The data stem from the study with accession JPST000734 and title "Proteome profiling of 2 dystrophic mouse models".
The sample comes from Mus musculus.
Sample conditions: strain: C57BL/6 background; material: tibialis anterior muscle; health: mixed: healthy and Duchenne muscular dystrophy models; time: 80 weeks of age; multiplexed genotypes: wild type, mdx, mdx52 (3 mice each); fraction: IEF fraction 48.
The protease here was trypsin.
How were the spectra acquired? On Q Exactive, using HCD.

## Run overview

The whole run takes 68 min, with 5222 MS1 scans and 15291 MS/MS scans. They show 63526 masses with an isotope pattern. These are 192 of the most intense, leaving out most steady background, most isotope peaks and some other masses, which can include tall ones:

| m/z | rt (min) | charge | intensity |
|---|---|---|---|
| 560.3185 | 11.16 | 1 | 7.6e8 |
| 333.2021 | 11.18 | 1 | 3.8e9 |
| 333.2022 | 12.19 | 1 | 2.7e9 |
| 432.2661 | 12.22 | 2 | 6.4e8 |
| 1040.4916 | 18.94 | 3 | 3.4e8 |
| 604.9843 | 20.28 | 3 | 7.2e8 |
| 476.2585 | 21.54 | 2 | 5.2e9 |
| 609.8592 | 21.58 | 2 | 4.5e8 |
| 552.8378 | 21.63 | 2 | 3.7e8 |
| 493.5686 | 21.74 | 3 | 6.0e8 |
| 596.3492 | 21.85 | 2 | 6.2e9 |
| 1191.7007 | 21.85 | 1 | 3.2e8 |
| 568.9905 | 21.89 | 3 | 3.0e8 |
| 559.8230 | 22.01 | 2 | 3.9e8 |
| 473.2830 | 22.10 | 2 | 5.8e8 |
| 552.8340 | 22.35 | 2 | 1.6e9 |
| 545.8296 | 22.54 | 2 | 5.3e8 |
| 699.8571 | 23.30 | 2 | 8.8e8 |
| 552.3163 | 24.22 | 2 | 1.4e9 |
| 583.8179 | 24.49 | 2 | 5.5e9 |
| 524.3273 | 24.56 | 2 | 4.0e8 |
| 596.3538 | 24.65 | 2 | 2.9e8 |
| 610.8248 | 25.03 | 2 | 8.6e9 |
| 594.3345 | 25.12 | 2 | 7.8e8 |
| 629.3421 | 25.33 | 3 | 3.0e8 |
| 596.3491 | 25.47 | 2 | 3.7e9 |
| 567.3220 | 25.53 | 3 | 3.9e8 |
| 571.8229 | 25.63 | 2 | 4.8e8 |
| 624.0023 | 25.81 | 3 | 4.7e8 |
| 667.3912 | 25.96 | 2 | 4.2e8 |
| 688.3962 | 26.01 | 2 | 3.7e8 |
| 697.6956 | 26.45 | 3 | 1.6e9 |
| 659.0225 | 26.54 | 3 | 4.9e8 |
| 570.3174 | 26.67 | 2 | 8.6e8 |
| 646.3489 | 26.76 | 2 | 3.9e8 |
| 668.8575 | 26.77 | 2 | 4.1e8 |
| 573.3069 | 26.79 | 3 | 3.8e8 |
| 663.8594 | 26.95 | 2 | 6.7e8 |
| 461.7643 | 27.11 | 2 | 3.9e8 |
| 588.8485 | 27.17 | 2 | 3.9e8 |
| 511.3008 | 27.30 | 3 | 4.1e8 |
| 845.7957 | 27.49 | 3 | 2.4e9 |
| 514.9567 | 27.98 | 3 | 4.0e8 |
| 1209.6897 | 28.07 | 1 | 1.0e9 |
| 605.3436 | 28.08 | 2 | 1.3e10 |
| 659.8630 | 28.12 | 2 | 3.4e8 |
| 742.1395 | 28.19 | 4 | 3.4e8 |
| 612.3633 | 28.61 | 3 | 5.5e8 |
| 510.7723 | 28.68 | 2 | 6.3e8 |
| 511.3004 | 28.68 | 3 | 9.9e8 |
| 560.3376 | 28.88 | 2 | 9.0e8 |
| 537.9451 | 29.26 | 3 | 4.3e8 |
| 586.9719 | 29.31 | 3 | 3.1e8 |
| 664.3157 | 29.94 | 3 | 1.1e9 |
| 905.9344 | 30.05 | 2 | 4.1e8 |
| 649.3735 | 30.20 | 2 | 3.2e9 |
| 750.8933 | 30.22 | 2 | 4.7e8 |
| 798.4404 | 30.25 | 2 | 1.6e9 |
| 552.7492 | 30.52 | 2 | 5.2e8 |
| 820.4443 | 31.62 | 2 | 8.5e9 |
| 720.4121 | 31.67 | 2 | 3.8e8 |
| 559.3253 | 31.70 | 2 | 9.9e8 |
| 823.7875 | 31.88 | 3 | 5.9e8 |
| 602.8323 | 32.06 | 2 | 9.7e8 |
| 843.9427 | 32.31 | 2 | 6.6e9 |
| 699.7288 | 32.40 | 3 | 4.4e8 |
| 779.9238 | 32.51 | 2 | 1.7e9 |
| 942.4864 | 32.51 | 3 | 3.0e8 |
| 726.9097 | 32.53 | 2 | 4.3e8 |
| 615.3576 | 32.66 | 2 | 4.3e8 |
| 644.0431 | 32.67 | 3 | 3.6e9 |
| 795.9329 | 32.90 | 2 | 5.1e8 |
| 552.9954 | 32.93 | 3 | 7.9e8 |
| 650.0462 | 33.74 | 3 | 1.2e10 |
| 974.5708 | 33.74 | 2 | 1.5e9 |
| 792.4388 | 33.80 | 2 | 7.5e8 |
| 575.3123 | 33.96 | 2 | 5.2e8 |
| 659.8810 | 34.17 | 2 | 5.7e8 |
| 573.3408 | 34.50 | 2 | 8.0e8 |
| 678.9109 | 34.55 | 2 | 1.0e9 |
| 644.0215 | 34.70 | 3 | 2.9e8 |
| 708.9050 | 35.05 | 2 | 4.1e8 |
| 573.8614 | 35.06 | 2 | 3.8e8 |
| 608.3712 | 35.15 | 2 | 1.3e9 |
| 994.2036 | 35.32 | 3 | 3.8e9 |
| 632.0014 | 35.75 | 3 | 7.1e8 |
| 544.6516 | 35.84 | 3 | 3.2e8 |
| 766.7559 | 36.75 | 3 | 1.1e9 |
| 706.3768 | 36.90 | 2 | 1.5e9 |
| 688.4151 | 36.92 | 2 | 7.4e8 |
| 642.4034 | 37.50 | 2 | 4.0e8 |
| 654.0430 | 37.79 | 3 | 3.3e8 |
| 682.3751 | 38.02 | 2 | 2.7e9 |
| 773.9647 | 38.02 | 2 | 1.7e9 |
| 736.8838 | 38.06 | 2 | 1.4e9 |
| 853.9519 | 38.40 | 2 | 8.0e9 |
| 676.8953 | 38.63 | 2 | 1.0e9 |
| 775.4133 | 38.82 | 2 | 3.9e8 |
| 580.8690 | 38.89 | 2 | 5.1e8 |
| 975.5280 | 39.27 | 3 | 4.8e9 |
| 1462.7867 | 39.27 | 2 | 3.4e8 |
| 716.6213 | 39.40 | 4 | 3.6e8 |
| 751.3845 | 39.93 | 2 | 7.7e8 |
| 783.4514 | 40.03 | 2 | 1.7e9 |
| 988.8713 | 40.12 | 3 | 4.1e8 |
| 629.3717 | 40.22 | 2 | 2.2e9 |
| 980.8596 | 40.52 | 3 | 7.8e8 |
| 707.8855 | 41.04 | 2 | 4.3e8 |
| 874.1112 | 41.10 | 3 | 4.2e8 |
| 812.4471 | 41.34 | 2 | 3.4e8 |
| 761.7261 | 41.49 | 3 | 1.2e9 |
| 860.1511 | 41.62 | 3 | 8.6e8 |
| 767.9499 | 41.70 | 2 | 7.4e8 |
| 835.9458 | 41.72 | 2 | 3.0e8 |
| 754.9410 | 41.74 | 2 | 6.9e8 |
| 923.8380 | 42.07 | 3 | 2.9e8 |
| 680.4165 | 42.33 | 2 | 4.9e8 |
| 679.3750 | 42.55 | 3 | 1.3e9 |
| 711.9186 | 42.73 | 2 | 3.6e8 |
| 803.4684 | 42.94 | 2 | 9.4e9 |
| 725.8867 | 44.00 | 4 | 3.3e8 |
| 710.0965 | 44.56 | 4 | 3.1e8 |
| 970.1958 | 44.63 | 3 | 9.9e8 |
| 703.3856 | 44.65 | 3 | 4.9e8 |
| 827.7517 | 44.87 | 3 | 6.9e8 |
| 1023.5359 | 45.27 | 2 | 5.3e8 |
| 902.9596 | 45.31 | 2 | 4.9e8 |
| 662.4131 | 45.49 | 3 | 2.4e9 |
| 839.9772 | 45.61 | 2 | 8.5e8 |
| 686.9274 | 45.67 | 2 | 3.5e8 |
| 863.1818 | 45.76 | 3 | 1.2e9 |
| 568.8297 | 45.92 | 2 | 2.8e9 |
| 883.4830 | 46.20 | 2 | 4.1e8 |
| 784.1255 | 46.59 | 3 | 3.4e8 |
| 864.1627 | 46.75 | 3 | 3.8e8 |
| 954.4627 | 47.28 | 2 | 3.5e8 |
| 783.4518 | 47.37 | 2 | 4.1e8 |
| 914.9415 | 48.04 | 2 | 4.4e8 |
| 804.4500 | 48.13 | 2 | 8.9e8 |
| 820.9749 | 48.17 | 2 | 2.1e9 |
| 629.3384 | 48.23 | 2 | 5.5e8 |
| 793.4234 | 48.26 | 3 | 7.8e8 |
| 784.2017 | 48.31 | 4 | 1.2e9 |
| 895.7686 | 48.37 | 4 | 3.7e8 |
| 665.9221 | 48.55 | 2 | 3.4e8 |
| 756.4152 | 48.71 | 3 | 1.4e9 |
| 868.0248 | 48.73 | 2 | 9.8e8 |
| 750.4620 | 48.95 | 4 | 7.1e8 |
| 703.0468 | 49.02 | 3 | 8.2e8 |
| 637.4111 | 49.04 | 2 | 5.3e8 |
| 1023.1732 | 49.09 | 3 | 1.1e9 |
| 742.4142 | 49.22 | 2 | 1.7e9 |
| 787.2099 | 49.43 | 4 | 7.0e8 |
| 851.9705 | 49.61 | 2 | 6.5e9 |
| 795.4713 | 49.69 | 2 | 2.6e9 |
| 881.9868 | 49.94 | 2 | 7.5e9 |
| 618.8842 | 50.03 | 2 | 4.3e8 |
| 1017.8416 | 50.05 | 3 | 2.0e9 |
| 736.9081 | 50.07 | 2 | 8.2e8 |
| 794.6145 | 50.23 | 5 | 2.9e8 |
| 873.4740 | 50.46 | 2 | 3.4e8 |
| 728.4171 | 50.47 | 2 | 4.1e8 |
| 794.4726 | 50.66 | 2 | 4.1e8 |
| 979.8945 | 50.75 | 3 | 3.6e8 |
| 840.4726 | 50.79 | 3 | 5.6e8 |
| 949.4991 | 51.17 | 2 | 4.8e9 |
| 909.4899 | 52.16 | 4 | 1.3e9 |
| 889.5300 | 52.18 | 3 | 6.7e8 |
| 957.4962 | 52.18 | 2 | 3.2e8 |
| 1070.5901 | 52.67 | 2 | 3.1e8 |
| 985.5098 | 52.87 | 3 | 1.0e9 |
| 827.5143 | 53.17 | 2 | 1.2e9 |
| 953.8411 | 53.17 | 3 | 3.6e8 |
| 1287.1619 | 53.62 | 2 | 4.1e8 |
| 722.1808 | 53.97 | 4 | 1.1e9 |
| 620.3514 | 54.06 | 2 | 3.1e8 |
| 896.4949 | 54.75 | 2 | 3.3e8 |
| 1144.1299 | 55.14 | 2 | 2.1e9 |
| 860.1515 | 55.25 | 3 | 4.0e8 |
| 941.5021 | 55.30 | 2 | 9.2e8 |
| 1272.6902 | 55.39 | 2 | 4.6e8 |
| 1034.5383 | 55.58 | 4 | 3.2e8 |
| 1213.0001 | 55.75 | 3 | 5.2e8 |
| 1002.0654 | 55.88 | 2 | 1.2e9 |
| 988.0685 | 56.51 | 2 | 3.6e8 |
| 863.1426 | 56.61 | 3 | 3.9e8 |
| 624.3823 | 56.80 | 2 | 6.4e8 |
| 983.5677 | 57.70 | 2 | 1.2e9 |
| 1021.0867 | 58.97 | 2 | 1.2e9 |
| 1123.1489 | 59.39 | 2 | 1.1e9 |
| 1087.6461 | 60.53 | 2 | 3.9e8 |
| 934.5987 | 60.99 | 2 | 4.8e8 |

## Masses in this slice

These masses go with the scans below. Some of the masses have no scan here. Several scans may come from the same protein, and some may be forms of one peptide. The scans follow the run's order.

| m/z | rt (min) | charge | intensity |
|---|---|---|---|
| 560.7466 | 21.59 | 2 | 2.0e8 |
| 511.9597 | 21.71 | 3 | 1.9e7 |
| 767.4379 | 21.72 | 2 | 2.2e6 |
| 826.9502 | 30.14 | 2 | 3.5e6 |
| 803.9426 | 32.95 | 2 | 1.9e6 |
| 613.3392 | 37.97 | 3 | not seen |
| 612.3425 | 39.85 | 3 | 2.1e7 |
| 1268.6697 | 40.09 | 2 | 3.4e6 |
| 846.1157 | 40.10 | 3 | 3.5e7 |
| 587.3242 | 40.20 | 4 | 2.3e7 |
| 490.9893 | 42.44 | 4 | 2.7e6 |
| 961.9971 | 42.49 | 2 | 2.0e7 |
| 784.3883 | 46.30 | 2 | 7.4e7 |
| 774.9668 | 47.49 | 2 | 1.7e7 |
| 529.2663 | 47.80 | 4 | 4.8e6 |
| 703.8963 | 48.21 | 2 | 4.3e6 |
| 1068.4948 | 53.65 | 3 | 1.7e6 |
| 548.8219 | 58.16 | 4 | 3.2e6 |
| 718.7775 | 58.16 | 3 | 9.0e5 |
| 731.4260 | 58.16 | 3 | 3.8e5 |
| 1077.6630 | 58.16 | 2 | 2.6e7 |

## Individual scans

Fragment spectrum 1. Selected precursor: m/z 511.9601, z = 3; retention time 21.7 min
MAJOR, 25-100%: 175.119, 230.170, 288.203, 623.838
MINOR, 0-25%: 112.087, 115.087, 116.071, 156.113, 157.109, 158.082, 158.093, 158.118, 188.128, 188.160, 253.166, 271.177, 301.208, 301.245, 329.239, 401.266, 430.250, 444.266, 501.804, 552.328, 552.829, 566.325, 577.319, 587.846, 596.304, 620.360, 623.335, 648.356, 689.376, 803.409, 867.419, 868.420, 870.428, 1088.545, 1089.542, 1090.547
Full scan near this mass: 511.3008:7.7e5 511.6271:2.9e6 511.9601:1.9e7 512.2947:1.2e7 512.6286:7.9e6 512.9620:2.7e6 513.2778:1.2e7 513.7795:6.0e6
Putative peptide: (+229.16)-VDK(+229.16)SNEDLR
Confidence: 0.99
Peaks accounted for: 175.12 -> y1 +R, 288.20 -> y2 +L, 329.24 -> b1 +(+229.16)-V, 444.27 -> b2 +D, 401.27 -> b3++ +K(+229.16), 501.80 -> b5++ +SN, 566.33 -> b6++ +E, 623.84 -> b7++ +D, 157.11 -> y1-H2O, 158.09 -> y1-NH3, 271.18 -> y2-NH3, 301.25 -> a1, 112.09 -> immonium R-NH3, 230.17 -> intact tag

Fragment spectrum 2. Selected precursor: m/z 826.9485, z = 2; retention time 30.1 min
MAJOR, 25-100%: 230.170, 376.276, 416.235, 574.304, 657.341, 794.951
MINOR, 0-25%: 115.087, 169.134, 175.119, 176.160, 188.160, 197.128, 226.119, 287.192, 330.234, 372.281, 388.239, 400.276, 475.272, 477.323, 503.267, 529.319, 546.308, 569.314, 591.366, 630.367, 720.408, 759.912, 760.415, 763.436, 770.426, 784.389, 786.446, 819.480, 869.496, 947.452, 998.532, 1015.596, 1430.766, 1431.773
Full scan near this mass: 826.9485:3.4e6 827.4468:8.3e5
Putative peptide: (+229.16)-GESAM(+15.99)LVENTK(+229.16)
Confidence: 0.99
Peaks accounted for: 376.28 -> y1 +K(+229.16), 477.32 -> y2 +T, 591.37 -> y3 +N, 720.41 -> y4 +E, 819.48 -> y5 +V, 287.19 -> b1 +(+229.16)-G, 416.24 -> b2 +E, 503.27 -> b3 +S, 574.30 -> b4 +A, 1015.60 -> y7-CH4SO, 657.34 -> b5-CH4SO, 770.43 -> b6-CH4SO, 869.50 -> b7-CH4SO, 998.53 -> b8-CH4SO, 388.24 -> a2, 475.27 -> a3, 546.31 -> a4, 794.95 -> prec-CH4SO++, 230.17 -> intact tag

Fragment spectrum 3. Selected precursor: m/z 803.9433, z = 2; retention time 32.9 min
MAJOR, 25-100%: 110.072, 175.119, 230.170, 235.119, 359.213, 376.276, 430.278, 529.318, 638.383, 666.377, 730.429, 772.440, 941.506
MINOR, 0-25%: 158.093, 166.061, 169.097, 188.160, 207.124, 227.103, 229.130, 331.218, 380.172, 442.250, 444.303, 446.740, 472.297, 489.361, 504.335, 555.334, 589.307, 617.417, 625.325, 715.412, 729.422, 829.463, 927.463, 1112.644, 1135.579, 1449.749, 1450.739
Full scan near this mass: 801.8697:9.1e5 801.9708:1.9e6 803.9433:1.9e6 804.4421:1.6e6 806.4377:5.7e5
Putative peptide: (+229.16)-ELGHPEIGDAIAR
Confidence: 0.99
Peaks accounted for: 175.12 -> y1 +R, 430.28 -> y4 +AIA, 715.41 -> y7 +IGD, 941.51 -> y9 +PE, 1135.58 -> y11 +GH, 359.21 -> b1 +(+229.16)-E, 472.30 -> b2 +L, 529.32 -> b3 +G, 666.38 -> b4 +H, 446.74 -> b6++ +PE, 589.31 -> b9++ +IGD, 158.09 -> y1-NH3, 229.13 -> y2-NH3, 331.22 -> a1, 444.30 -> a2, 638.38 -> a4, 207.12 -> int. HP-CO, 227.10 -> int. PE, 235.12 -> int. HP, 110.07 -> immonium H, 230.17 -> intact tag

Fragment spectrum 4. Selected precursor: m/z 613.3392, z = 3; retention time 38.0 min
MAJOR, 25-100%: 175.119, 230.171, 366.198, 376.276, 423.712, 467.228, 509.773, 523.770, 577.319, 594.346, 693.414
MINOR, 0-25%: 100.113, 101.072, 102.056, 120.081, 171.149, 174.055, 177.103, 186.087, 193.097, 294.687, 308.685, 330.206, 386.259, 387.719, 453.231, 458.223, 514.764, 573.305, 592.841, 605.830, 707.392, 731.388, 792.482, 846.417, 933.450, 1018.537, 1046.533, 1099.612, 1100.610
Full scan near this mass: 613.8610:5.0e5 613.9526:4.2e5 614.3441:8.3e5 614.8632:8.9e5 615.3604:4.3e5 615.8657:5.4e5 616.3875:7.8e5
Putative peptide: (+229.16)-RTEDDSLVVW(+31.99)K(+229.16)
Confidence: 0.90
Peaks accounted for: 376.28 -> y1 +K(+229.16), 594.35 -> y2 +W(+31.99), 693.41 -> y3 +V, 792.48 -> y4 +V, 308.69 -> b3++ +(+229.16)-RTE, 731.39 -> b4 +D, 366.20 -> b4++, 846.42 -> b5 +D, 423.71 -> b5++, 933.45 -> b6 +S, 467.23 -> b6++, 1046.53 -> b7 +L, 523.77 -> b7++, 573.31 -> b8++ +V, 577.32 -> y2-NH3, 458.22 -> b6-H2O++, 514.76 -> b7-H2O++, 1018.54 -> a7, 102.06 -> immonium E, 230.17 -> intact tag

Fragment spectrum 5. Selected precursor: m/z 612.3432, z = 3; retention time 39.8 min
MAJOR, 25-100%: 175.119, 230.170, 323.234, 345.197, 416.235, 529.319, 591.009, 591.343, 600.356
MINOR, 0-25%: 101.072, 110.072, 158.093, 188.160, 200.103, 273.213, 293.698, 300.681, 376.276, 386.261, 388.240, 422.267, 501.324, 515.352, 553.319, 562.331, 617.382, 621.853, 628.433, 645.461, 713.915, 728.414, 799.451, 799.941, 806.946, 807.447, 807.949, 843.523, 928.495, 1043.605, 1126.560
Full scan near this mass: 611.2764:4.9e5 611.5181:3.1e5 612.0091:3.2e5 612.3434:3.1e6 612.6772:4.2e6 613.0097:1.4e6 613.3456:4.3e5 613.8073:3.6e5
Putative peptide: (+229.16)-DAIAQAEM(+15.99)DLK(+229.16)R
Confidence: 0.99
Peaks accounted for: 175.12 -> y1 +R, 645.46 -> y3 +LK(+229.16), 323.23 -> y3++, 345.20 -> b1 +(+229.16)-D, 416.24 -> b2 +A, 529.32 -> b3 +I, 600.36 -> b4 +A, 728.41 -> b5 +Q, 799.45 -> b6 +A, 928.50 -> b7 +E, 158.09 -> y1-NH3, 515.35 -> y2-NH3, 628.43 -> y3-NH3, 843.52 -> y5-CH4SO, 1043.61 -> y7-CH4SO, 1126.56 -> b9-CH4SO, 388.24 -> a2, 501.32 -> a3, 591.01 -> prec-CH4SO+++, 200.10 -> int. AQ, 101.07 -> immonium Q, 230.17 -> intact tag, 591.34 -> prec-CH4SO+++ 13C

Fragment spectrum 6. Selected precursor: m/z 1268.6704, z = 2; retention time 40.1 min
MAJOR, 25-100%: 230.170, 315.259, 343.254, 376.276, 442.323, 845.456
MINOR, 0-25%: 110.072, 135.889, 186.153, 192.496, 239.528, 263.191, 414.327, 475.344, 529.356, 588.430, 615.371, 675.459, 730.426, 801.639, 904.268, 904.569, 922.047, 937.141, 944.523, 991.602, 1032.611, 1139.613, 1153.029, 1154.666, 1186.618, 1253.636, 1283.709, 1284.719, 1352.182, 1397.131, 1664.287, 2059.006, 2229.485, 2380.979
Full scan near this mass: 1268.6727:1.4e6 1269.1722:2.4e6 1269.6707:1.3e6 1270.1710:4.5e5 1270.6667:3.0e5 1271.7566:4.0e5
Putative peptide: (+229.16)-IVSSNDVGHDEYSTQSLVK(+229.16)
Confidence: 0.99
Peaks accounted for: 376.28 -> y1 +K(+229.16), 475.34 -> y2 +V, 588.43 -> y3 +L, 675.46 -> y4 +S, 904.57 -> y6 +TQ, 991.60 -> y7 +S, 1154.67 -> y8 +Y, 1283.71 -> y9 +E, 343.25 -> b1 +(+229.16)-I, 442.32 -> b2 +V, 529.36 -> b3 +S, 730.43 -> b5 +SN, 845.46 -> b6 +D, 944.52 -> b7 +V, 1253.64 -> b10 +GHD, 315.26 -> a1, 414.33 -> a2, 110.07 -> immonium H, 230.17 -> intact tag, 1284.72 -> y9 13C

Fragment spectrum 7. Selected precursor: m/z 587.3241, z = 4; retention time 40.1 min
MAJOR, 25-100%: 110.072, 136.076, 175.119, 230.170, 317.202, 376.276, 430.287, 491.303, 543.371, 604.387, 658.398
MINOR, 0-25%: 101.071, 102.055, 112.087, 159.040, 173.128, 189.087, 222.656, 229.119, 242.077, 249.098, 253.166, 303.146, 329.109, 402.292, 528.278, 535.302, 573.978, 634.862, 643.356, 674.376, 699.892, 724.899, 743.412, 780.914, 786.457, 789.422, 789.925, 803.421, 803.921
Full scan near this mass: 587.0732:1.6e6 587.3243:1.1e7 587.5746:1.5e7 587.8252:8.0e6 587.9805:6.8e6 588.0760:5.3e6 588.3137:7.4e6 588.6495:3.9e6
Putative peptide: (+229.16)-SIIDQYELREEHLDK(+229.16)
Confidence: 0.99
Peaks accounted for: 376.28 -> y1 +K(+229.16), 491.30 -> y2 +D, 604.39 -> y3 +L, 634.86 -> y8++, 780.91 -> y10++ +YE, 317.20 -> b1 +(+229.16)-S, 430.29 -> b2 +I, 543.37 -> b3 +I, 658.40 -> b4 +D, 786.46 -> b5 +Q, 674.38 -> b9++, 803.42 -> b11++ +EE, 402.29 -> a2, 229.12 -> int. ID, 528.28 -> int. ELRE, 101.07 -> immonium Q, 102.06 -> immonium E, 110.07 -> immonium H, 112.09 -> immonium R-NH3, 136.08 -> immonium Y, 230.17 -> intact tag, 803.92 -> b11++ 13C

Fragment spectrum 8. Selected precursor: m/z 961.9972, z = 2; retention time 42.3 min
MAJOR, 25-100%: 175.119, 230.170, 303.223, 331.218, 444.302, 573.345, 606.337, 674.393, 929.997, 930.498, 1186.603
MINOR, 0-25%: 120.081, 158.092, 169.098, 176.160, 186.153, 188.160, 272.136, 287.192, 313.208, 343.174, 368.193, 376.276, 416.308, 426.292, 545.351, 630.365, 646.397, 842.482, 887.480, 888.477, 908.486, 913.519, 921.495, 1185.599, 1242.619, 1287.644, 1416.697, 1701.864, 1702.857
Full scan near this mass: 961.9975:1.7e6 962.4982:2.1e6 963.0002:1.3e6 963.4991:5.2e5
Putative peptide: (+229.16)-TLETPAAQM(+15.99)EGFLNR
Confidence: 0.99
Peaks accounted for: 175.12 -> y1 +R, 606.34 -> y5, 331.22 -> b1 +(+229.16)-T, 444.30 -> b2 +L, 573.35 -> b3 +E, 674.39 -> b4 +T, 842.48 -> b6 +PA, 913.52 -> b7 +A, 158.09 -> y1-NH3, 272.14 -> y2-NH3, 1185.60 -> y11-CH4SO, 426.29 -> b2-H2O, 303.22 -> a1, 416.31 -> a2, 545.35 -> a3, 646.40 -> a4, 930.00 -> prec-CH4SO++, 169.10 -> int. PA, 368.19 -> int. PAAQ, 120.08 -> immonium F, 230.17 -> intact tag, 930.50 -> prec-CH4SO++ 13C

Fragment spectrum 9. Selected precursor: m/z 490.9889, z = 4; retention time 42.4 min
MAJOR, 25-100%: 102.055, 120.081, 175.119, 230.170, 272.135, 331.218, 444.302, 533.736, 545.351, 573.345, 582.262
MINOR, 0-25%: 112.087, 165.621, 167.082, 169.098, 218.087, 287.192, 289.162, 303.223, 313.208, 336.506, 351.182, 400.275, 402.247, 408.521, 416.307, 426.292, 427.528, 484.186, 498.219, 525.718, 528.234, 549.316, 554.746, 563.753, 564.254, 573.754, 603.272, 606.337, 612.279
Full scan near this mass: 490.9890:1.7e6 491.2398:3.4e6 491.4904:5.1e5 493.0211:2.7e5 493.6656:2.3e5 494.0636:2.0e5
Relative to scan 8, this peptide measures about 37.95 Da heavier. The peaks in common include that scan's b1, b2, b3, y1 and y5.
Putative peptide: (+229.16)-TLETPAAQM(+15.99)EGFLNR with a calcium ion in place of two protons (+37.947 Da); the site is not settled
Confidence: 0.85
Runners-up: anything else (0.15)
Peaks accounted for: 175.12 -> y1 +R, 289.16 -> y2 +N, 402.25 -> y3 +L, 549.32 -> y4 +F, 606.34 -> y5 +G, 331.22 -> b1 +(+229.16)-T, 444.30 -> b2 +L, 573.35 -> b3 +E, 272.14 -> y2-NH3, 426.29 -> b2-H2O, 303.22 -> a1, 416.31 -> a2, 545.35 -> a3, 169.10 -> int. PA, 102.06 -> immonium E, 112.09 -> immonium R-NH3, 120.08 -> immonium F, 230.17 -> intact tag

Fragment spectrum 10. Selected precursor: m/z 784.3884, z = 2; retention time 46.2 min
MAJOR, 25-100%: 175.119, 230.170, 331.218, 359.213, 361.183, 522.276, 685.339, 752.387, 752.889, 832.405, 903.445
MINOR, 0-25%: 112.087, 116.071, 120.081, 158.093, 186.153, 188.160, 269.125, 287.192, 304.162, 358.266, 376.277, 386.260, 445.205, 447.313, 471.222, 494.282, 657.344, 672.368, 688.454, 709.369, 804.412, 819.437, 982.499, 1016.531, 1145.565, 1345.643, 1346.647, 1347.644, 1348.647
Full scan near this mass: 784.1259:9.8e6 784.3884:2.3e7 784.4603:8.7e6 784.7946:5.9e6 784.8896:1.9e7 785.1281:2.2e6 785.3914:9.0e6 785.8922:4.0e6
Putative peptide: (+229.16)-EYYFAITM(+15.99)ER
Confidence: 0.99
Peaks accounted for: 175.12 -> y1 +R, 304.16 -> y2 +E, 359.21 -> b1 +(+229.16)-E, 522.28 -> b2 +Y, 685.34 -> b3 +Y, 832.41 -> b4 +F, 903.45 -> b5 +A, 1016.53 -> b6 +I, 158.09 -> y1-NH3, 672.37 -> y6-CH4SO, 819.44 -> y7-CH4SO, 982.50 -> y8-CH4SO, 1145.57 -> y9-CH4SO, 331.22 -> a1, 494.28 -> a2, 657.34 -> a3, 804.41 -> a4, 752.39 -> prec-CH4SO++, 112.09 -> immonium R-NH3, 120.08 -> immonium F, 230.17 -> intact tag, 752.89 -> prec-CH4SO++ 13C

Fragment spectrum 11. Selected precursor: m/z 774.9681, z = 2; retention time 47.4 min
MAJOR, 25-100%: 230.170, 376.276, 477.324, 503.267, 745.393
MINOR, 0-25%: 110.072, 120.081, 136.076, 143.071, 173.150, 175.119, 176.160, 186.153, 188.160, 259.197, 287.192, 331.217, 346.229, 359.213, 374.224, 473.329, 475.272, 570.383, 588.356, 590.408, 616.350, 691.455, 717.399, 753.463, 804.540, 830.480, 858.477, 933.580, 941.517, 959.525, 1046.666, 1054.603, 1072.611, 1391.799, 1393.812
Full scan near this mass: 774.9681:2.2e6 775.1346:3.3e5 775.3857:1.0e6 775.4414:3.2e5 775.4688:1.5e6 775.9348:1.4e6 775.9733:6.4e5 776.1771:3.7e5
Putative peptide: (+229.16)-GSELEITLTK(+229.16)
Confidence: 0.99
Peaks accounted for: 376.28 -> y1 +K(+229.16), 477.32 -> y2 +T, 590.41 -> y3 +L, 691.46 -> y4 +T, 804.54 -> y5 +I, 933.58 -> y6 +E, 1046.67 -> y7 +L, 588.36 -> y8++ +E, 287.19 -> b1 +(+229.16)-G, 374.22 -> b2 +S, 503.27 -> b3 +E, 616.35 -> b4 +L, 745.39 -> b5 +E, 858.48 -> b6 +I, 959.53 -> b7 +T, 1072.61 -> b8 +L, 941.52 -> b7-H2O, 1054.60 -> b8-H2O, 259.20 -> a1, 346.23 -> a2, 475.27 -> a3, 717.40 -> a5, 830.48 -> a6, 230.17 -> intact tag

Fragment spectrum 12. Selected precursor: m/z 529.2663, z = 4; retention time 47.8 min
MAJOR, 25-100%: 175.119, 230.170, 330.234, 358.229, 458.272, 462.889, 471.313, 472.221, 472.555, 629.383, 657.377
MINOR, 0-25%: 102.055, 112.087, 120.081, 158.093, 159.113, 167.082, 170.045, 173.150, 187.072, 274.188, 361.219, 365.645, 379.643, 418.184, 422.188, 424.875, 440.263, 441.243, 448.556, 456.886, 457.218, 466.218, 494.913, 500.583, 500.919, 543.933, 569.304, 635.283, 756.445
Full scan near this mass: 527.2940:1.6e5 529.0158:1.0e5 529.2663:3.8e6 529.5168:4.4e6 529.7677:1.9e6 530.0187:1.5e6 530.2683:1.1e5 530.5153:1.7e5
Putative peptide: (+229.16)-QLGEVASFGGSNIEPSVR and a calcium ion in place of two protons (+37.947 Da), position not fixed by the fragments
Confidence: 0.40
Runners-up: anything else (0.60)
Peaks accounted for: 175.12 -> y1 +R, 274.19 -> y2 +V, 361.22 -> y3 +S, 458.27 -> y4 +P, 358.23 -> b1 +(+229.16)-Q, 471.31 -> b2 +L, 657.38 -> b4 +GE, 756.45 -> b5 +V, 158.09 -> y1-NH3, 440.26 -> y4-H2O, 441.24 -> y4-NH3, 418.18 -> y7-NH3++, 635.28 -> y12-H2O++, 330.23 -> a1, 629.38 -> a4, 187.07 -> int. GE, 102.06 -> immonium E, 112.09 -> immonium R-NH3, 120.08 -> immonium F, 230.17 -> intact tag

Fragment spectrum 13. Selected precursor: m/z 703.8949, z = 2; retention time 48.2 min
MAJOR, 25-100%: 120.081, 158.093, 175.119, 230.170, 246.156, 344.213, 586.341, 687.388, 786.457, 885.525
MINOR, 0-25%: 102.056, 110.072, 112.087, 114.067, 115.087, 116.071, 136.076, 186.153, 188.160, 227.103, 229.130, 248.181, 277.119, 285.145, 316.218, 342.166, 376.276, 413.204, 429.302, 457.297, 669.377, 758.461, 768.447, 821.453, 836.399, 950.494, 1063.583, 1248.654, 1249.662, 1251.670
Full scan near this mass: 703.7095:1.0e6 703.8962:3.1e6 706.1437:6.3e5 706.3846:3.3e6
Putative peptide: (+229.16)-NLETVVFEAR
Confidence: 0.99
Peaks accounted for: 175.12 -> y1 +R, 246.16 -> y2 +A, 821.45 -> y7, 950.49 -> y8 +E, 1063.58 -> y9 +L, 344.21 -> b1 +(+229.16)-N, 457.30 -> b2 +L, 586.34 -> b3 +E, 687.39 -> b4 +T, 786.46 -> b5 +V, 885.53 -> b6 +V, 158.09 -> y1-NH3, 229.13 -> y2-NH3, 669.38 -> b4-H2O, 768.45 -> b5-H2O, 316.22 -> a1, 429.30 -> a2, 758.46 -> a5, 277.12 -> int. FE, 102.06 -> immonium E, 112.09 -> immonium R-NH3, 120.08 -> immonium F, 230.17 -> intact tag

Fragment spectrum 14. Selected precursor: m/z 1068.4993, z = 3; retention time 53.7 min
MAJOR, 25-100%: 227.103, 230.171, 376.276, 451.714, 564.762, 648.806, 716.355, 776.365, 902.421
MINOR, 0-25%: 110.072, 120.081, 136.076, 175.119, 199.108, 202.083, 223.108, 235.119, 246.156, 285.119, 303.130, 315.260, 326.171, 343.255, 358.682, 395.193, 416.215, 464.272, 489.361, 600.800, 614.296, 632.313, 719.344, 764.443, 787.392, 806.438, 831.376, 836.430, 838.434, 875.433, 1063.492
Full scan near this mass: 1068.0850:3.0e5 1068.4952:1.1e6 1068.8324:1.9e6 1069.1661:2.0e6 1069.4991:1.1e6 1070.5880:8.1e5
Putative peptide: (+229.16)-FSHDADPEVSYNSIFAMGMVGSGTNNAR
Confidence: 0.90
Peaks accounted for: 175.12 -> y1 +R, 246.16 -> y2 +A, 632.31 -> y6, 719.34 -> y7 +S, 776.37 -> y8 +G, 875.43 -> y9 +V, 1063.49 -> y11 +GM, 464.27 -> b2 +(+229.16)-FS, 716.36 -> b4 +HD, 358.68 -> b4++, 787.39 -> b5 +A, 902.42 -> b6 +D, 451.71 -> b6++, 564.76 -> b8++ +PE, 614.30 -> b9++ +V, 648.81 -> b10-H2O++, 831.38 -> b13-NH3++, 199.11 -> int. PE-CO, 202.08 -> int. NS, 227.10 -> int. PE, 303.13 -> int. GSGT, 326.17 -> int. PEV, 110.07 -> immonium H, 120.08 -> immonium F, 136.08 -> immonium Y, 230.17 -> intact tag

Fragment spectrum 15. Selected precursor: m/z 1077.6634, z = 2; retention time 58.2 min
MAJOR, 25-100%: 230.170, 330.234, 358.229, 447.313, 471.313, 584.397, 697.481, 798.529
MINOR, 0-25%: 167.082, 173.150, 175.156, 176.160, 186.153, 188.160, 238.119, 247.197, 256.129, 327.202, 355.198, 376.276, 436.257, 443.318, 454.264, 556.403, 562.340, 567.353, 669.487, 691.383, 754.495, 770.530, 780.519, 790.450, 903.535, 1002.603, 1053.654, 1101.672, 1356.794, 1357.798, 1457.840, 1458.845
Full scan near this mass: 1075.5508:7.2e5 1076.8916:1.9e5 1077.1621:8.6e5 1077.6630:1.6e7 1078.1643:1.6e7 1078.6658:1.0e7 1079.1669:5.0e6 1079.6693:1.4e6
Putative peptide: (+229.16)-QLLLTPSAVVIVEDAK(+229.16)
Confidence: 0.99
Peaks accounted for: 376.28 -> y1 +K(+229.16), 447.31 -> y2 +A, 562.34 -> y3 +D, 691.38 -> y4 +E, 790.45 -> y5 +V, 903.54 -> y6 +I, 1002.60 -> y7 +V, 1101.67 -> y8 +V, 1356.79 -> y11 +PSA, 1457.84 -> y12 +T, 358.23 -> b1 +(+229.16)-Q, 471.31 -> b2 +L, 584.40 -> b3 +L, 697.48 -> b4 +L, 798.53 -> b5 +T, 1053.65 -> b8 +PSA, 780.52 -> b5-H2O, 330.23 -> a1, 443.32 -> a2, 556.40 -> a3, 669.49 -> a4, 770.53 -> a5, 238.12 -> int. PSA-H2O, 256.13 -> int. PSA, 355.20 -> int. PSAV, 454.26 -> int. PSAVV, 567.35 -> int. PSAVVI, 230.17 -> intact tag, 1357.80 -> y11 13C, 1458.85 -> y12 13C

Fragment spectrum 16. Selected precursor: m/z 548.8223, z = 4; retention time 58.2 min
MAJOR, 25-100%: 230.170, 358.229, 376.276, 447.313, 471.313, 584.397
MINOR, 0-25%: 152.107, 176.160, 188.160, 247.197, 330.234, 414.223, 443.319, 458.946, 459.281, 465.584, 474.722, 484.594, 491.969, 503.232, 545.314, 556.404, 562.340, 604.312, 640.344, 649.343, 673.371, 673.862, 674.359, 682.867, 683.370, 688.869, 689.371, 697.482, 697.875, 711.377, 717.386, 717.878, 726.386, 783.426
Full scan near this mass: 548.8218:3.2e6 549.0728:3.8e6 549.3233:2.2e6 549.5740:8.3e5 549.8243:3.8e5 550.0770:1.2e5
Relative to scan 15, the neutral mass is about 37.95 Da heavier. Recurring here: that scan's b1, b2, b3, b4, y1, y2 and y3.
Putative peptide: (+229.16)-QLLLTPSAVVIVEDAK(+229.16) with a calcium ion in place of two protons (+37.947 Da) (unlocalised)
Confidence: 0.90
Peaks accounted for: 376.28 -> y1 +K(+229.16), 447.31 -> y2 +A, 562.34 -> y3 +D, 649.34 -> y10++, 697.88 -> y11++ +P, 358.23 -> b1 +(+229.16)-Q, 471.31 -> b2 +L, 584.40 -> b3 +L, 697.48 -> b4 +L, 545.31 -> y3-NH3, 640.34 -> y10-H2O++, 688.87 -> y11-H2O++, 330.23 -> a1, 443.32 -> a2, 556.40 -> a3, 230.17 -> intact tag, 689.37 -> y11-H2O++ 13C

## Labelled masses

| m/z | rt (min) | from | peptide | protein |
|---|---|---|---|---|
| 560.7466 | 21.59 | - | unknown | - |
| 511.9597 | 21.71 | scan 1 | (+229.16)-VDK(+229.16)SNEDLR | Lamb1 |
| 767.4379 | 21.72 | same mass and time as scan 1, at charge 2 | (+229.16)-VDK(+229.16)SNEDLR | Lamb1 |
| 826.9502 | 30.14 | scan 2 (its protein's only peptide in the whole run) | (+229.16)-GESAM(+15.99)LVENTK(+229.16) | Rtn4 (rests on one peptide) |
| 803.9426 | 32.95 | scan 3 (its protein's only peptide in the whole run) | (+229.16)-ELGHPEIGDAIAR | Fdps (rests on one peptide) |
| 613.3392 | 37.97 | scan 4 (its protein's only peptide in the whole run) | (+229.16)-RTEDDSLVVW(+31.99)K(+229.16) | Nek9 (rests on one peptide) |
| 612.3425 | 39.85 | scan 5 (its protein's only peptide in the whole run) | (+229.16)-DAIAQAEM(+15.99)DLK(+229.16)R | Mcu (rests on one peptide) |
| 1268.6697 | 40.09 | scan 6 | (+229.16)-IVSSNDVGHDEYSTQSLVK(+229.16) | Sptbn1 |
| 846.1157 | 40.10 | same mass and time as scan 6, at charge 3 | (+229.16)-IVSSNDVGHDEYSTQSLVK(+229.16) | Sptbn1 |
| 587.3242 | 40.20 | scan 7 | (+229.16)-SIIDQYELREEHLDK(+229.16) | Txlnb |
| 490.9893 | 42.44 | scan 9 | (+229.16)-TLETPAAQM(+15.99)EGFLNR + a calcium ion in place of two protons (+37.947 Da) (site open) | Sptbn1 |
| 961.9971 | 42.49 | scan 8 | (+229.16)-TLETPAAQM(+15.99)EGFLNR | Sptbn1 |
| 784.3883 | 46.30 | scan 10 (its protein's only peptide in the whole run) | (+229.16)-EYYFAITM(+15.99)ER | Sucla2 (rests on one peptide) |
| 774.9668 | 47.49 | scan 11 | (+229.16)-GSELEITLTK(+229.16) | Iars1 |
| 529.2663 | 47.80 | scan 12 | (+229.16)-QLGEVASFGGSNIEPSVR + a calcium ion in place of two protons (+37.947 Da) (site open) (only a guess) | Dmd, if the peptide is right |
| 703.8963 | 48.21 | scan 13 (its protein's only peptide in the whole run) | (+229.16)-NLETVVFEAR | Pla2g4e (rests on one peptide) |
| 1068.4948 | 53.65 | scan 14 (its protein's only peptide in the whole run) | (+229.16)-FSHDADPEVSYNSIFAMGMVGSGTNNAR | Psmd2 (rests on one peptide) |
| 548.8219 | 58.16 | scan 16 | (+229.16)-QLLLTPSAVVIVEDAK(+229.16) plus a calcium ion in place of two protons (+37.947 Da), site not determined | Myo1c |
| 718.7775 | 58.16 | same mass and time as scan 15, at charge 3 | (+229.16)-QLLLTPSAVVIVEDAK(+229.16) | Myo1c |
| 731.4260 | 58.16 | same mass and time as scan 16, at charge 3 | (+229.16)-QLLLTPSAVVIVEDAK(+229.16) + a calcium ion in place of two protons (+37.947 Da) (site open) | Myo1c |
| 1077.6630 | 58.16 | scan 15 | (+229.16)-QLLLTPSAVVIVEDAK(+229.16) | Myo1c |

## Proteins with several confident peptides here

- Scans 6, 8 and 9: 2 peptides of Spectrin beta chain, non-erythrocytic 1 (Sptbn1, Q62261). These scans cover residues 766-784 and 2191-2205 of its 2363 residues.